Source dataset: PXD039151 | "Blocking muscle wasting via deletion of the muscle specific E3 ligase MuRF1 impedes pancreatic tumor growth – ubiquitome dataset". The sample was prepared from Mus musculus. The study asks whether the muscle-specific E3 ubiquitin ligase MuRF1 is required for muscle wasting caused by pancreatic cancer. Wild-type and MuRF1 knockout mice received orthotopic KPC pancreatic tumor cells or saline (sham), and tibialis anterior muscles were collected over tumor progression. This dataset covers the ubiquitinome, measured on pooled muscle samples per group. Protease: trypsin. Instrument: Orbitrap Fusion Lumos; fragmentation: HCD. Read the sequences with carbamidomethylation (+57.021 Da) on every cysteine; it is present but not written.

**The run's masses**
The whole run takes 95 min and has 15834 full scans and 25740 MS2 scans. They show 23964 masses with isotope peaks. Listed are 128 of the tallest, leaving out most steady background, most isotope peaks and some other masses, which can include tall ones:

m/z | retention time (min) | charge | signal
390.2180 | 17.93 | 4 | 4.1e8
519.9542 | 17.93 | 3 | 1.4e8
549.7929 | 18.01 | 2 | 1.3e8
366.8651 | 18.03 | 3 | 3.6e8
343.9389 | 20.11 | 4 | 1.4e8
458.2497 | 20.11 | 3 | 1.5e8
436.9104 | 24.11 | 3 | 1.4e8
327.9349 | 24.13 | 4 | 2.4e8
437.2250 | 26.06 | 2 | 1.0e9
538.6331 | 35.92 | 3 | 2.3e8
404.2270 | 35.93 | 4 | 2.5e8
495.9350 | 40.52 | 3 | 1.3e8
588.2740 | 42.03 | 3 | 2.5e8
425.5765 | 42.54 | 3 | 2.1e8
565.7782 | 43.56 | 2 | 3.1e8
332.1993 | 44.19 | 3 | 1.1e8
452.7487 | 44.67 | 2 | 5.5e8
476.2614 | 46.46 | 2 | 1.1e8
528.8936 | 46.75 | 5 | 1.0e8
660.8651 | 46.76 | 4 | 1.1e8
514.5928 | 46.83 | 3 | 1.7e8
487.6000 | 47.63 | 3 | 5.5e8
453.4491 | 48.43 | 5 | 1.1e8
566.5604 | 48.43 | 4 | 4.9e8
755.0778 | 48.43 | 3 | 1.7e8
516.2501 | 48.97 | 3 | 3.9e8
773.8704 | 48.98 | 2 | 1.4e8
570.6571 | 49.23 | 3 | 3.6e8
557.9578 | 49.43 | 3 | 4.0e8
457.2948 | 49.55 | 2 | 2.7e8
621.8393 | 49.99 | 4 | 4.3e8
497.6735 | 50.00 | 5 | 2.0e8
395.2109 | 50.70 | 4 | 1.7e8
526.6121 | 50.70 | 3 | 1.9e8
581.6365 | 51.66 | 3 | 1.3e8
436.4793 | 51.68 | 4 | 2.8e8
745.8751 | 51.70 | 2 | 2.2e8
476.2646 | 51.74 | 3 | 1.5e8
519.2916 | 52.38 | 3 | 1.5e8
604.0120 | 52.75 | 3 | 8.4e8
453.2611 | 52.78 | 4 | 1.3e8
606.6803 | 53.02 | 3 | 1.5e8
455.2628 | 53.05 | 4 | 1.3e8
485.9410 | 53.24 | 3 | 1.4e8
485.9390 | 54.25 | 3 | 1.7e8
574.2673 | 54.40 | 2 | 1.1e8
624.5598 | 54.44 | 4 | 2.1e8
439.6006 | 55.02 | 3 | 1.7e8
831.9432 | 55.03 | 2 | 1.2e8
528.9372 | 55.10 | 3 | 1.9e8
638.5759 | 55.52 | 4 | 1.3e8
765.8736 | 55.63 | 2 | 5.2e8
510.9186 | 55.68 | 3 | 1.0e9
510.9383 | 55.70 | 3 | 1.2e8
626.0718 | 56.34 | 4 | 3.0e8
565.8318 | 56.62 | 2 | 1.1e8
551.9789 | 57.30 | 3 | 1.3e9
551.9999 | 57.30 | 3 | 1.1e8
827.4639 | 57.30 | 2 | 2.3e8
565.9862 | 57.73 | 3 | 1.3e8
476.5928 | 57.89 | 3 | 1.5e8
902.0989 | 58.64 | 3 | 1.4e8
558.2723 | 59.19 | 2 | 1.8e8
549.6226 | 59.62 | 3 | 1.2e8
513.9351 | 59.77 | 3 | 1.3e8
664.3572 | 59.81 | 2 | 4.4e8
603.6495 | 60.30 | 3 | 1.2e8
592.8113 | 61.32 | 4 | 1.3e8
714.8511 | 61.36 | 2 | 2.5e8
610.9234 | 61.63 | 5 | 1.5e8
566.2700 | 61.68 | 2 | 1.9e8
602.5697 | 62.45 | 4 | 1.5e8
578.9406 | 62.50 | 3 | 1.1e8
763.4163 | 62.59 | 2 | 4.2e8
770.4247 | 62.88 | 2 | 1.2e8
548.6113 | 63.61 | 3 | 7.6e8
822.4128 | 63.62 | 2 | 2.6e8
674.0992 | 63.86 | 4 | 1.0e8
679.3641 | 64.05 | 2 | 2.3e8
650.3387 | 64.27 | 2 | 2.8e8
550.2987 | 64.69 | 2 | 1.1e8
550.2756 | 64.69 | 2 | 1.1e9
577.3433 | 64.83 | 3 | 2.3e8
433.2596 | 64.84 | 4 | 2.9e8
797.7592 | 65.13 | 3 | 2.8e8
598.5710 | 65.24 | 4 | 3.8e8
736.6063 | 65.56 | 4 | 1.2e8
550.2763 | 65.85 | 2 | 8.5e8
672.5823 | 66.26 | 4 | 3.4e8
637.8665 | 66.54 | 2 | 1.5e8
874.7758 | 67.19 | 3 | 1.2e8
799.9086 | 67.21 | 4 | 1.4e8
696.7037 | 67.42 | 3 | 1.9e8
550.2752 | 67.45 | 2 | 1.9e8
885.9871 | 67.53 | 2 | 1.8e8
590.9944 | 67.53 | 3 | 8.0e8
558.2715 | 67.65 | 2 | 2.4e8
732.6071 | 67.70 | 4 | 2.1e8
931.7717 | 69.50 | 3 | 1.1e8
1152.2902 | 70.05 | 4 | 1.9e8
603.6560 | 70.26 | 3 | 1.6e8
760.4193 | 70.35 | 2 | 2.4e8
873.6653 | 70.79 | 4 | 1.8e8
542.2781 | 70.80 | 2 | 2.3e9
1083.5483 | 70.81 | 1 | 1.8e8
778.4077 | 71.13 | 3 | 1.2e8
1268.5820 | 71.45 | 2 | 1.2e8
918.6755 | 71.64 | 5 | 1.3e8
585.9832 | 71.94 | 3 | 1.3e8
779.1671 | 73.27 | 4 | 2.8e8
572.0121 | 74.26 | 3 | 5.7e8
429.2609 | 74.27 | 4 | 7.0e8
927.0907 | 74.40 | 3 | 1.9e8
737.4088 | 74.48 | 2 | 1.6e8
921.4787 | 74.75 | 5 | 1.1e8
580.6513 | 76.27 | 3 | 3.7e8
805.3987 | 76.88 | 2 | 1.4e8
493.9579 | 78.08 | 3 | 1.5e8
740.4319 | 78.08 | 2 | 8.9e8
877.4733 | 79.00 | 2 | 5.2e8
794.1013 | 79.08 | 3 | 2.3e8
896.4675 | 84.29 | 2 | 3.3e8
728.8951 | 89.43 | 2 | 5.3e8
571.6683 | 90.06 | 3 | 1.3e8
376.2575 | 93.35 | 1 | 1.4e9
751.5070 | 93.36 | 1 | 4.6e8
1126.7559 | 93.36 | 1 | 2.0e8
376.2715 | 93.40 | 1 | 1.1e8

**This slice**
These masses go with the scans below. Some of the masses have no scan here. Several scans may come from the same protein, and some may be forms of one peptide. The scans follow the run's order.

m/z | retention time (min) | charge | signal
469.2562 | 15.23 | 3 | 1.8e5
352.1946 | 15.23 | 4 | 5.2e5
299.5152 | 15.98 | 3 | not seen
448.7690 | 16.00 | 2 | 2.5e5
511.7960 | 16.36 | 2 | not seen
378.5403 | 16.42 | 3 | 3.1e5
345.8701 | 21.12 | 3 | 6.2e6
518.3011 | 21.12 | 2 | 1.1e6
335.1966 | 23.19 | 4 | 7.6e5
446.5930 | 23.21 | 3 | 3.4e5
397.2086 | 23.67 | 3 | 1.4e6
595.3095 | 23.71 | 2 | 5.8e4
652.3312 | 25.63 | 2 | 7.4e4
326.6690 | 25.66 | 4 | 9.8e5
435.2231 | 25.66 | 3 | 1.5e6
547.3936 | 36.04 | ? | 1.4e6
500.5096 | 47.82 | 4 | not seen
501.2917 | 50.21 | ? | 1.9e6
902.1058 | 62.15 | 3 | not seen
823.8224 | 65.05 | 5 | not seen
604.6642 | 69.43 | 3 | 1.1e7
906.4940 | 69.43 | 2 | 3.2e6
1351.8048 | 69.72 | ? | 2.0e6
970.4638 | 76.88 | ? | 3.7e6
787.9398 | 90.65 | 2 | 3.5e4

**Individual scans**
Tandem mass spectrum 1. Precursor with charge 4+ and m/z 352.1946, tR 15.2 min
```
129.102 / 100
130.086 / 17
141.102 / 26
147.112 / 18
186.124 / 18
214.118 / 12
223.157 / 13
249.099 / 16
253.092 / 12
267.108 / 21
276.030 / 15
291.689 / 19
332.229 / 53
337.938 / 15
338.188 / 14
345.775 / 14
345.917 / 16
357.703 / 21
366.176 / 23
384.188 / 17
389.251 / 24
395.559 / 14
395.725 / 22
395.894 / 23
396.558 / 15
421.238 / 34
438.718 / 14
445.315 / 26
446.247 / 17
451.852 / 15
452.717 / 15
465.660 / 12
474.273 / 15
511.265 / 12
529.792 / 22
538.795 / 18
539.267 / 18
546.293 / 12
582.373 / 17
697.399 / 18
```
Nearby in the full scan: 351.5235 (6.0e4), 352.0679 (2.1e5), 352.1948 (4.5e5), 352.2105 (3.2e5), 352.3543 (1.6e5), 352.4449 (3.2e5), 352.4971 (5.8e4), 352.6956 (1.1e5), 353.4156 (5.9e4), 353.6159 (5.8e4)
Explained peaks:
- 147.11: y1 +K
- 389.25: y2 +K(gg)
- 421.24: y9+++
- 384.19: b7++
- 452.72: b8++ +H
- 129.10: y1-H2O
- 130.09: y1-NH3
Call: SGKEHIDHIK(gg)K
Posterior probability: 98%
Other candidates: none in contention
Source protein: Caveolae-associated protein 4 (Cavin4, A2AMM0)

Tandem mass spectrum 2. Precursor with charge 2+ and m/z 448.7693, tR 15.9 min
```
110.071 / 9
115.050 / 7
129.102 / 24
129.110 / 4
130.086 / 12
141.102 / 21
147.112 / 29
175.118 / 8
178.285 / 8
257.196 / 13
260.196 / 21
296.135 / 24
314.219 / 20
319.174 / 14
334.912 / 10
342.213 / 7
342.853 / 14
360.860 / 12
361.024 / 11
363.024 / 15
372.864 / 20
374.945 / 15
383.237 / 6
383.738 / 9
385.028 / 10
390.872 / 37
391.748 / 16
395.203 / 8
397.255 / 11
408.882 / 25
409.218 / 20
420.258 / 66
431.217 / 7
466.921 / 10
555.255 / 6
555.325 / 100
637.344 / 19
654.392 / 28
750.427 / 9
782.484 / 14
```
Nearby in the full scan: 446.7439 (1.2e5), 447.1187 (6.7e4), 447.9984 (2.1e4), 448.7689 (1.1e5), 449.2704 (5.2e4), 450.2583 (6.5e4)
Explained peaks:
- 147.11: y1 +K
- 260.20: y2 +I
- 397.26: y3 +H
- 555.33: y5 +SA
- 654.39: y6 +V
- 342.21: b2 +K(gg)V
- 637.34: b5 +SAH
- 319.17: b5++
- 750.43: b6 +I
- 129.10: y1-H2O
- 130.09: y1-NH3
- 314.22: a2
- 296.14: SAH internal
- 395.20: VSAH internal
- 409.22: SAHI internal
- 110.07: immonium H
Call: K(gg)VSAHIK
Posterior probability: 99%
Other candidates: none in contention
Source protein: Caveolae-associated protein 4 (Cavin4, A2AMM0)

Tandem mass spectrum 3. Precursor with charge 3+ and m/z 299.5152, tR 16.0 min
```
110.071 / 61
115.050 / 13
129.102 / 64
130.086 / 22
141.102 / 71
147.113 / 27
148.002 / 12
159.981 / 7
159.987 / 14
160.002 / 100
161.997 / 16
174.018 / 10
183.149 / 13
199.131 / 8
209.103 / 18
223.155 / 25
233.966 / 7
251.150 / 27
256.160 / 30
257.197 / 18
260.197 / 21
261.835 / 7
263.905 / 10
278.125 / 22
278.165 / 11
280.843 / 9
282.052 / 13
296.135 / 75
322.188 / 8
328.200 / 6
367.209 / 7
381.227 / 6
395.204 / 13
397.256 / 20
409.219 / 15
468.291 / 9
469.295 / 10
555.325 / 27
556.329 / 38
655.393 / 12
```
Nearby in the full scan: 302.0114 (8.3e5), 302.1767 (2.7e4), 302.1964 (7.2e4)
The same neutral mass as scan 2, at another charge and at about the same time. Recurring here: that scan's y1, y2, y3 and y5.
Explained peaks:
- 147.11: y1 +K
- 260.20: y2 +I
- 397.26: y3 +H
- 199.13: y3++
- 468.29: y4 +A
- 555.33: y5 +S
- 278.17: y5++
- 129.10: y1-H2O
- 130.09: y1-NH3
- 278.13: SAH-H2O internal
- 296.14: SAH internal
- 322.19: AHI internal
- 395.20: VSAH internal
- 409.22: SAHI internal
- 110.07: immonium H
Call: K(gg)VSAHIK
Posterior probability: 99%
Other candidates: none in contention
Source protein: Caveolae-associated protein 4 (Cavin4, A2AMM0)

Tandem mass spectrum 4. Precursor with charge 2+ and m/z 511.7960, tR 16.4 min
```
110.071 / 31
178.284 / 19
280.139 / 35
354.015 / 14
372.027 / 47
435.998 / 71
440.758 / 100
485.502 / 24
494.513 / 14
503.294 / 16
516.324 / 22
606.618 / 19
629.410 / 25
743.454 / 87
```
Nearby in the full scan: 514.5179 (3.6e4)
Explained peaks:
- 516.32: y3 +VK(gg)R
- 629.41: y4 +L
- 743.45: y5 +N
- 440.76: y6++ +H
- 280.14: b3 +AAH
- 110.07: immonium H
Call: AAHNLVK(gg)R
Posterior probability: 99%
Other candidates: none in contention
Source protein: ATP-dependent 6-phosphofructokinase, muscle type (Pfkm, P47857)

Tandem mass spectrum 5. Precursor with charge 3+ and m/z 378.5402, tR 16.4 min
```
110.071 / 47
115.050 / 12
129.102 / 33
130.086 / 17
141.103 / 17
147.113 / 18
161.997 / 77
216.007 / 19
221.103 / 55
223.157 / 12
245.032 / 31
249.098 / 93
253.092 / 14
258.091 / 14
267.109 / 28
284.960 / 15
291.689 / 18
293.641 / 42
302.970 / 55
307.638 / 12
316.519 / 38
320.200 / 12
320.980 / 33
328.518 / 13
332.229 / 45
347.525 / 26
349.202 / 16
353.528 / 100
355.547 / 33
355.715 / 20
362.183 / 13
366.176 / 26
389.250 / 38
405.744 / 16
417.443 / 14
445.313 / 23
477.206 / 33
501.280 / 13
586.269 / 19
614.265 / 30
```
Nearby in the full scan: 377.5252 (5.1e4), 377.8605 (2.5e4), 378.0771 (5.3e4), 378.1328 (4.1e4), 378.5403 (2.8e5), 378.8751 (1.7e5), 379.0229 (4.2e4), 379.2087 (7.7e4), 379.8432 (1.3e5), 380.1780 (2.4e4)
Explained peaks:
- 147.11: y1 +K
- 389.25: y2 +K(gg)
- 320.20: y4++ +HI
- 267.11: b2 +EH
- 129.10: y1-H2O
- 130.09: y1-NH3
- 249.10: b2-H2O
- 362.18: b3-H2O
- 477.21: b4-H2O
- 614.27: b5-H2O
- 307.64: b5-H2O++
- 366.18: HID internal
- 110.07: immonium H
Call: EHIDHIK(gg)K
Posterior probability: 99%
Other candidates: none in contention
Source protein: Caveolae-associated protein 4 (Cavin4, A2AMM0)

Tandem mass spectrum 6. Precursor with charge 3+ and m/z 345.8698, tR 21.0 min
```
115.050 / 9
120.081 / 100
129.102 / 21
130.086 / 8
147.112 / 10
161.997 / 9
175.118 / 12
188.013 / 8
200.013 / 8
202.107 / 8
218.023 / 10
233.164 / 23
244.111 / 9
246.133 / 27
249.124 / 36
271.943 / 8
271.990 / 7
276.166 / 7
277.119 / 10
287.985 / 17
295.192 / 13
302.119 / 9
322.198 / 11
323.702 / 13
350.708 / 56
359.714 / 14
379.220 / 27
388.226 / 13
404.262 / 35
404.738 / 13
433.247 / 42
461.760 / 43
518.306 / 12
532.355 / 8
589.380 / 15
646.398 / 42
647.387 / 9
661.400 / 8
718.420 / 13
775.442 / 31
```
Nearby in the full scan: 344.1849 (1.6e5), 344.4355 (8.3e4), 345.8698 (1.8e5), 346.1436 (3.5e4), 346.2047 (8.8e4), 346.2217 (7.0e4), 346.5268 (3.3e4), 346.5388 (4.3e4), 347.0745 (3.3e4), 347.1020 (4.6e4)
Explained peaks:
- 147.11: y1 +K
- 404.26: y3 +TR
- 646.40: y4 +K(gg)
- 323.70: y4++
- 775.44: y5 +E
- 388.23: y5++
- 461.76: y6++ +F
- 129.10: y1-H2O
- 130.09: y1-NH3
- 379.22: y5-H2O++
- 233.16: a2
- 249.12: FE-CO internal
- 277.12: FE internal
- 120.08: immonium F
Call: LFEK(gg)TRK
Posterior probability: 99%
Other candidates: none in contention
Source protein: Caveolae-associated protein 4 (Cavin4, A2AMM0)

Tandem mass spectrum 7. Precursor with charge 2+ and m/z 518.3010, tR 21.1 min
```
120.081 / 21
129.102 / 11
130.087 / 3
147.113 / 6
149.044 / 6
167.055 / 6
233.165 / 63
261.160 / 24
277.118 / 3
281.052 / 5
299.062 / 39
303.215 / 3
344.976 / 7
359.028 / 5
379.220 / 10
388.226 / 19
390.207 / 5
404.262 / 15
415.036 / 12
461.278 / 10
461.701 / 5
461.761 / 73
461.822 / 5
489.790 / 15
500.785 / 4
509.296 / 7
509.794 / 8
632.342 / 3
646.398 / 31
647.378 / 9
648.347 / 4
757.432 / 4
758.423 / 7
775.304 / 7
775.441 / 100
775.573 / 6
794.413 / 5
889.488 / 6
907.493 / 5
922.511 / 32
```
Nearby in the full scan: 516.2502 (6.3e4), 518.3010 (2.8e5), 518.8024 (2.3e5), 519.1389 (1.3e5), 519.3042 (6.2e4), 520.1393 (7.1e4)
The same neutral mass as scan 6, at another charge and at about the same time. Shared peaks include that scan's y1, y3, y4, y5, y5++ and y6++.
Explained peaks:
- 147.11: y1 +K
- 303.22: y2 +R
- 404.26: y3 +T
- 646.40: y4 +K(gg)
- 775.44: y5 +E
- 388.23: y5++
- 922.51: y6 +F
- 461.76: y6++
- 261.16: b2 +LF
- 390.21: b3 +E
- 632.34: b4 +K(gg)
- 889.49: b6 +TR
- 129.10: y1-H2O
- 130.09: y1-NH3
- 757.43: y5-H2O
- 758.42: y5-NH3
- 379.22: y5-H2O++
- 233.17: a2
- 509.30: p-H2O++
- 509.79: p-NH3++
- 277.12: FE internal
- 120.08: immonium F
Call: LFEK(gg)TRK
Posterior probability: 99%
Other candidates: none in contention
Source protein: Caveolae-associated protein 4 (Cavin4, A2AMM0)

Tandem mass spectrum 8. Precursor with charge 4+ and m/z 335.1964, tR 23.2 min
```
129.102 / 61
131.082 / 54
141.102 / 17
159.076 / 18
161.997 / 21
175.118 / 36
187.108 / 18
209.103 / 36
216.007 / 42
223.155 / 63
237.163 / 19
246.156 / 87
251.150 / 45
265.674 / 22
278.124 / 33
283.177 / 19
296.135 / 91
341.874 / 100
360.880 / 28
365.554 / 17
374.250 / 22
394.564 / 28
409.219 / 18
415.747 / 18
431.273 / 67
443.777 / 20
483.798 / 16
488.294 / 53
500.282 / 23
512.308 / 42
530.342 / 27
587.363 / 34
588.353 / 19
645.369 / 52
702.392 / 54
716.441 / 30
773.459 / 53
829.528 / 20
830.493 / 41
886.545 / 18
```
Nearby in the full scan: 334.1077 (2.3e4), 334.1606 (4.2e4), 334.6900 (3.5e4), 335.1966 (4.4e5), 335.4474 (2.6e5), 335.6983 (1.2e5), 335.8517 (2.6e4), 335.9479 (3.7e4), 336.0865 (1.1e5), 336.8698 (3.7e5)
Explained peaks:
- 175.12: y1 +R
- 246.16: y2 +A
- 488.29: y3 +K(gg)
- 587.36: y4 +V
- 702.39: y5 +D
- 415.75: y6++ +K
- 360.88: y8+++ +HI
- 187.11: b2 +VS
- 278.12: SAH-H2O internal
- 296.14: SAH internal
- 409.22: SAHI internal
Call: VSAHIKDVK(gg)AR
Posterior probability: 95%
Other candidates: none in contention
Source protein: Caveolae-associated protein 4 (Cavin4, A2AMM0)

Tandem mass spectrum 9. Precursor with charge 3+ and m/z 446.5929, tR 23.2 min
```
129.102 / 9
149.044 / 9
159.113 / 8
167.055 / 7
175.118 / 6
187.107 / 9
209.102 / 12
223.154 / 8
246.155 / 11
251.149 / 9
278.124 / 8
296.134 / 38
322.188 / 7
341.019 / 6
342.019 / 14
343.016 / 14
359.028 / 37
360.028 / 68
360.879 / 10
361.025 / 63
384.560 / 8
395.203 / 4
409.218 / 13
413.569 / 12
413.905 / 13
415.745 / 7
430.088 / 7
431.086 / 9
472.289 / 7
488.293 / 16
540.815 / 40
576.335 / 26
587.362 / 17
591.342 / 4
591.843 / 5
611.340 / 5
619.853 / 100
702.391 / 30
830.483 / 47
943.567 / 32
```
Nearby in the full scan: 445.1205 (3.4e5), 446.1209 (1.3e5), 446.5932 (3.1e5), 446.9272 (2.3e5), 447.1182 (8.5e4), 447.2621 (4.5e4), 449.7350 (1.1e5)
Same neutral mass as scan 8, in a different charge state and at about the same time. Shared peaks include that scan's b2, y1, y2, y3, y4, y5, y6++ and y8+++.
Explained peaks:
- 175.12: y1 +R
- 246.16: y2 +A
- 488.29: y3 +K(gg)
- 587.36: y4 +V
- 702.39: y5 +D
- 830.48: y6 +K
- 415.75: y6++
- 943.57: y7 +I
- 472.29: y7++
- 540.82: y8++ +H
- 360.88: y8+++
- 576.34: y9++ +A
- 384.56: y9+++
- 619.85: y10++ +S
- 413.57: y10+++
- 187.11: b2 +VS
- 395.20: b4 +AH
- 611.34: y10-NH3++
- 159.11: a2
- 209.10: AH internal
- 223.15: HI-CO internal
- 251.15: HI internal
- 278.12: SAH-H2O internal
- 296.13: SAH internal
- 322.19: AHI internal
- 409.22: SAHI internal
- 413.91: y10+++ iso1
Call: VSAHIKDVK(gg)AR
Posterior probability: 99%
Other candidates: none in contention
Source protein: Caveolae-associated protein 4 (Cavin4, A2AMM0)

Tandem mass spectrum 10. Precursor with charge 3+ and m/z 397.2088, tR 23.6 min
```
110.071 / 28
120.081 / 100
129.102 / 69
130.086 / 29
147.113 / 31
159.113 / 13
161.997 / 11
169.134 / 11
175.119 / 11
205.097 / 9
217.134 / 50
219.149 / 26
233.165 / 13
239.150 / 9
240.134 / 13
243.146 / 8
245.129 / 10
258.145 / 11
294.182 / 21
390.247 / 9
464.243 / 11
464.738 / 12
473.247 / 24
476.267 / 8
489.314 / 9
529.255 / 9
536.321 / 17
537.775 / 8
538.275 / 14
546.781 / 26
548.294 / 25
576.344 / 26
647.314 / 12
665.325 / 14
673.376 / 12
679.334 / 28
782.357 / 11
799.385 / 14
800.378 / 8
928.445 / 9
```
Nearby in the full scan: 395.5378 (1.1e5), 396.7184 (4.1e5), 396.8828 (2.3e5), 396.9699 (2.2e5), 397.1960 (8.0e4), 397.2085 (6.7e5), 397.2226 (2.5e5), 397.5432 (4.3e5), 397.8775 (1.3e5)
Explained peaks:
- 147.11: y1 +K
- 294.18: y2 +F
- 536.32: y4 +NK
- 673.38: y5 +H
- 473.25: y8++ +GNT
- 546.78: y9++ +F
- 245.13: b2 +PF
- 129.10: y1-H2O
- 130.09: y1-NH3
- 928.45: y8-NH3
- 464.24: y8-H2O++
- 464.74: y8-NH3++
- 537.78: y9-H2O++
- 538.28: y9-NH3++
- 217.13: a2
- 205.10: FG internal
- 243.15: NK internal
- 110.07: immonium H
- 120.08: immonium F
Call: PFGNTHNKFK
Posterior probability: 99%
Other candidates: none in contention
Source protein: Creatine kinase M-type (Ckm, P07310)

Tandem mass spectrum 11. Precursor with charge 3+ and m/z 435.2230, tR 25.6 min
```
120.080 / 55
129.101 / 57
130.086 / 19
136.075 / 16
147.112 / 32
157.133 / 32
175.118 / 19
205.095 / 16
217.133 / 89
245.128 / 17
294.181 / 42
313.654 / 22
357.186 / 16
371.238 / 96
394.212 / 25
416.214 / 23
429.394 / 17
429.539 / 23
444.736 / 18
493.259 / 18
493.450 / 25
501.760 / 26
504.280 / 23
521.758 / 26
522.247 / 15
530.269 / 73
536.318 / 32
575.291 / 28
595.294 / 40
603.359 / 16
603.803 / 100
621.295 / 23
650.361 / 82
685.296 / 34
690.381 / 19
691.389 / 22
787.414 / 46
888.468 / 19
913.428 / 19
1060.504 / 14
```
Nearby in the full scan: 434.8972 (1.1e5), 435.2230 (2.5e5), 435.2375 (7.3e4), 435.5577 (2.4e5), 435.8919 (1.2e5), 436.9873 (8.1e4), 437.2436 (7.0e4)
Relative to scan 10, the neutral mass is about 114.04 Da heavier. Recurring here: scan 10's b2, y1 and y2. Moved by the same mass, divided by the ion's charge: scan 10's y4 to 650.36, y5 to 787.41, y8++ to 530.27, y9++ to 603.80.
Explained peaks:
- 147.11: y1 +K
- 294.18: y2 +F
- 536.32: y3 +K(gg)
- 650.36: y4 +N
- 787.41: y5 +H
- 394.21: y5++
- 888.47: y6 +T
- 444.74: y6++
- 501.76: y7++ +N
- 530.27: y8++ +G
- 603.80: y9++ +F
- 245.13: b2 +PF
- 129.10: y1-H2O
- 130.09: y1-NH3
- 521.76: y8-NH3++
- 595.29: y9-NH3++
- 217.13: a2
- 205.10: FG internal
- 357.19: NK(gg) internal
- 120.08: immonium F
Call: PFGNTHNK(gg)FK
Posterior probability: 99%
Other candidates: none in contention
Source protein: Creatine kinase M-type (Ckm, P07310)

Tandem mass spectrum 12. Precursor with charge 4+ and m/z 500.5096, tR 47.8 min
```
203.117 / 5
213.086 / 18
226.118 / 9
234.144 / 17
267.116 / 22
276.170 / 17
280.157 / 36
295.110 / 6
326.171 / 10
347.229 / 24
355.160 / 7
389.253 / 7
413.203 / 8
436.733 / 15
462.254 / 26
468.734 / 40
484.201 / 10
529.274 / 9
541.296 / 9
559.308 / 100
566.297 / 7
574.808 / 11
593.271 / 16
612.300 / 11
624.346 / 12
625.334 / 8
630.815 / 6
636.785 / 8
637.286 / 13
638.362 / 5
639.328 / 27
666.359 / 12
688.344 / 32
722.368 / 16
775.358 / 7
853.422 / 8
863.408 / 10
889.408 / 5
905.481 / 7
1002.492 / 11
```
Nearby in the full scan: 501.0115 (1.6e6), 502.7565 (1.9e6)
Explained peaks:
- 234.14: y2 +SK
- 347.23: y3 +L
- 462.25: y4 +D
- 559.31: y5 +P
- 280.16: y5++
- 722.37: y6 +Y
- 276.17: b2 +FK
- 389.25: b3 +L
- 666.36: b5 +NY
- 574.81: b9++
- 639.33: b10++ +E
- 541.30: y5-H2O
- 853.42: y14-H2O++
- 566.30: b9-NH3++
- 630.82: b10-NH3++
- 638.36: a5
- 213.09: PD internal
- 226.12: PQ internal
- 326.17: PDL internal
- 355.16: PQE internal
- 413.20: PDLS internal
- 484.20: PQEE internal
Call: FKLNYKPQEEYPDLSK
Posterior probability: 99%
Other candidates: none in contention
Source protein: Creatine kinase M-type (Ckm, P07310)

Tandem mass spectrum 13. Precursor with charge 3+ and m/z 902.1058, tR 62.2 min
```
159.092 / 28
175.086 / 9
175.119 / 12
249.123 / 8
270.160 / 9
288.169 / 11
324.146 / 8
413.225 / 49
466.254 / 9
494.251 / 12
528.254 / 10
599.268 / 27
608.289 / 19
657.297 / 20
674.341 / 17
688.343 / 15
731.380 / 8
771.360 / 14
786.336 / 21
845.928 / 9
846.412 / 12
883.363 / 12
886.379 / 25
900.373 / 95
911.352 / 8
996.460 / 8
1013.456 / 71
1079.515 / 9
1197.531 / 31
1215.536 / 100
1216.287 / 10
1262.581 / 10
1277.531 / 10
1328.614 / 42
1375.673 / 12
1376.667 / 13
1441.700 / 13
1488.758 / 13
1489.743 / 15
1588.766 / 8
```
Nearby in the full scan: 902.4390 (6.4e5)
Explained peaks: none made
Call: unknown

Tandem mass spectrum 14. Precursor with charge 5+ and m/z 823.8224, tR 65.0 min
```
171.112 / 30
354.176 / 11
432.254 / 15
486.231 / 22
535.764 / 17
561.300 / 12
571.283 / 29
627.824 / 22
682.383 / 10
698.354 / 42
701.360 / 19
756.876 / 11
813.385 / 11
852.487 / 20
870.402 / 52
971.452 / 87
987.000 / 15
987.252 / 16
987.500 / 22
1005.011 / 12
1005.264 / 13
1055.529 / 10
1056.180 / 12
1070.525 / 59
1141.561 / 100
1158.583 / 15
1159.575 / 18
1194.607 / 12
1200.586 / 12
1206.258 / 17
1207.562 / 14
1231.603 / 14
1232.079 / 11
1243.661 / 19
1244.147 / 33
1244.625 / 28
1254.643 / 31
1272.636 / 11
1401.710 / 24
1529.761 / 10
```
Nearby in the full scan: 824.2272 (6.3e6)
Explained peaks:
- 432.25: y4
- 561.30: y5 +E
- 698.35: y6 +H
- 813.39: y7 +D
- 870.40: y8 +G
- 971.45: y9 +T
- 486.23: y9++
- 1070.53: y10 +V
- 535.76: y10++
- 1141.56: y11 +A
- 571.28: y11++
- 1254.64: y12 +I
- 627.82: y12++
- 1401.71: y13 +F
- 701.36: y13++
- 1529.76: y14 +Q
- 1055.53: y28+++
- 1206.26: y32+++
- 171.11: b2 +VA
- 852.49: b8
- 1244.15: b22++
- 756.88: y14-NH3++
- 354.18: PQQ internal
Call: VASLKPQQVSIQFQ(deam)VHYTTNTDVQFIAVTGDHESLGR
Posterior probability: 25%
Other candidates: VASLKPQQVSIQ(deam)FQVHYTTNTDVQFIAVTGDHESLGR (prob. 25%); VASLKPQQVSIQFQVHYTTN(deam)TDVQFIAVTGDHESLGR (prob. 20%); VASLKPQQVSIQFQVHYTTNTDVQ(deam)FIAVTGDHESLGR (prob. 5%); something unlisted (prob. 25%)
Localization is not certain.
Source protein: Starch-binding domain-containing protein 1 (Stbd1, Q8C7E7), if the peptide is right

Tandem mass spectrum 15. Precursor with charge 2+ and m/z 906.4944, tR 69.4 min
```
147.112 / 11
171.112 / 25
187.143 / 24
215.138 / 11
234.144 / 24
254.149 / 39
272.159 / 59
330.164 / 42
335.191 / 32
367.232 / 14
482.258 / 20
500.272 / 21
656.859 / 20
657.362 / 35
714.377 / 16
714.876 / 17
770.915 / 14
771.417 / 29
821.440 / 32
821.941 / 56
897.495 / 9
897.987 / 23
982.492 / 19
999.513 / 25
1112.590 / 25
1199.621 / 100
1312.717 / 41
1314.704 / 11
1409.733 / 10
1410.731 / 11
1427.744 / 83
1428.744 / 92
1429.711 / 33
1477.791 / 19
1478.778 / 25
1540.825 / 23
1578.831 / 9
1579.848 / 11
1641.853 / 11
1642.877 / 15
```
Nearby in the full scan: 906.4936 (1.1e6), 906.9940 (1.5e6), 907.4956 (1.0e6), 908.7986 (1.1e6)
Explained peaks:
- 147.11: y1 +K
- 1312.72: y9
- 656.86: y9++
- 1427.74: y10 +D
- 714.38: y10++
- 1540.83: y11 +L
- 770.92: y11++
- 1641.85: y12 +T
- 821.44: y12++
- 171.11: b2 +AV
- 272.16: b3 +T
- 500.27: b5 +LD
- 1409.73: y10-H2O
- 1410.73: y10-NH3
- 254.15: b3-H2O
- 367.23: b4-H2O
- 482.26: b5-H2O
- 897.50: p-H2O++
- 897.99: p-NH3++
- 187.14: TL-CO internal
- 215.14: TL internal
- 330.16: TLD internal
- 714.88: y10++ iso1
- 821.94: y12++ iso1
- 1428.74: y10 iso1
Call: AVTLDK(gg)DAYYRRVK
Posterior probability: 90%
Other candidates: none in contention
Source protein: FACT complex subunit SPT16 (Supt16h, Q920B9)

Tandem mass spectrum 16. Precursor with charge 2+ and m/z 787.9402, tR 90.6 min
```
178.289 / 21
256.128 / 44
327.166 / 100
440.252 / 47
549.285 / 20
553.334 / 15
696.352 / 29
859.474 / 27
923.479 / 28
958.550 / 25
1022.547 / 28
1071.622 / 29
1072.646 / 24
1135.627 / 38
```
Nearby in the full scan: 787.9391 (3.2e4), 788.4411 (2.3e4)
Explained peaks:
- 549.29: y5
- 696.35: y6 +F
- 923.48: y8 +NI
- 1022.55: y9 +V
- 1135.63: y10 +L
- 256.13: b2 +(fo)-VQ
- 327.17: b3 +A
- 440.25: b4 +I
- 553.33: b5 +L
- 859.47: y8-CH4SO
- 958.55: y9-CH4SO
Call: (fo)-VQAILVNIFGGIM(ox)R
Posterior probability: 90%
Other candidates: none in contention
Source protein: Succinate--CoA ligase [ADP-forming] subunit beta, mitochondrial (Sucla2, Q9Z2I9)

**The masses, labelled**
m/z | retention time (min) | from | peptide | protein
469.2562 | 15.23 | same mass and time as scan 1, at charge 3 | SGKEHIDHIK(gg)K | Cavin4
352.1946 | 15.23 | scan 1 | SGKEHIDHIK(gg)K | Cavin4
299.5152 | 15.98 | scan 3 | K(gg)VSAHIK | Cavin4
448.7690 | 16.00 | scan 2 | K(gg)VSAHIK | Cavin4
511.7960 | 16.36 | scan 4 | AAHNLVK(gg)R | Pfkm
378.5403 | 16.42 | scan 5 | EHIDHIK(gg)K | Cavin4
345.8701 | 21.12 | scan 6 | LFEK(gg)TRK | Cavin4
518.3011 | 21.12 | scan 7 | LFEK(gg)TRK | Cavin4
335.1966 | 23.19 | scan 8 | VSAHIKDVK(gg)AR | Cavin4
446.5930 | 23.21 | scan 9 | VSAHIKDVK(gg)AR | Cavin4
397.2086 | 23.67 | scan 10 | PFGNTHNKFK | Ckm
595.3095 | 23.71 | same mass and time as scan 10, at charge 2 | PFGNTHNKFK | Ckm
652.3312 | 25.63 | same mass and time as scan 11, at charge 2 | PFGNTHNK(gg)FK | Ckm
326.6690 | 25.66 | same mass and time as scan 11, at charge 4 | PFGNTHNK(gg)FK | Ckm
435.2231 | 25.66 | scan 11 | PFGNTHNK(gg)FK | Ckm
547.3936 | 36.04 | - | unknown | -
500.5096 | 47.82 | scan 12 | FKLNYKPQEEYPDLSK | Ckm
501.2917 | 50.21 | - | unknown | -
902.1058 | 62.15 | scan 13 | unknown | -
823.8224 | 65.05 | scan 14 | VASLKPQQVSIQFQ(deam)VHYTTNTDVQFIAVTGDHESLGR (only a guess) | Stbd1, if the peptide is right
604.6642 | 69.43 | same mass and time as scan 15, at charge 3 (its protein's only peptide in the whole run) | AVTLDK(gg)DAYYRRVK | Supt16h (rests on one peptide)
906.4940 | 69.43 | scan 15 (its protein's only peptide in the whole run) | AVTLDK(gg)DAYYRRVK | Supt16h (rests on one peptide)
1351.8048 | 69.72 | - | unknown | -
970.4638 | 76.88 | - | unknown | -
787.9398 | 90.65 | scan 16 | (fo)-VQAILVNIFGGIM(ox)R | Sucla2

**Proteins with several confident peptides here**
- Scans 1, 2, 3, 5, 6, 7, 8 and 9: 5 peptides of Caveolae-associated protein 4 (Cavin4, A2AMM0). These scans cover residues 89-106 and 189-199 of its 362 residues.
- Scans 10, 11 and 12: 2 peptides of Creatine kinase M-type (Ckm, P07310). These scans cover residues 2-25 of its 381 residues.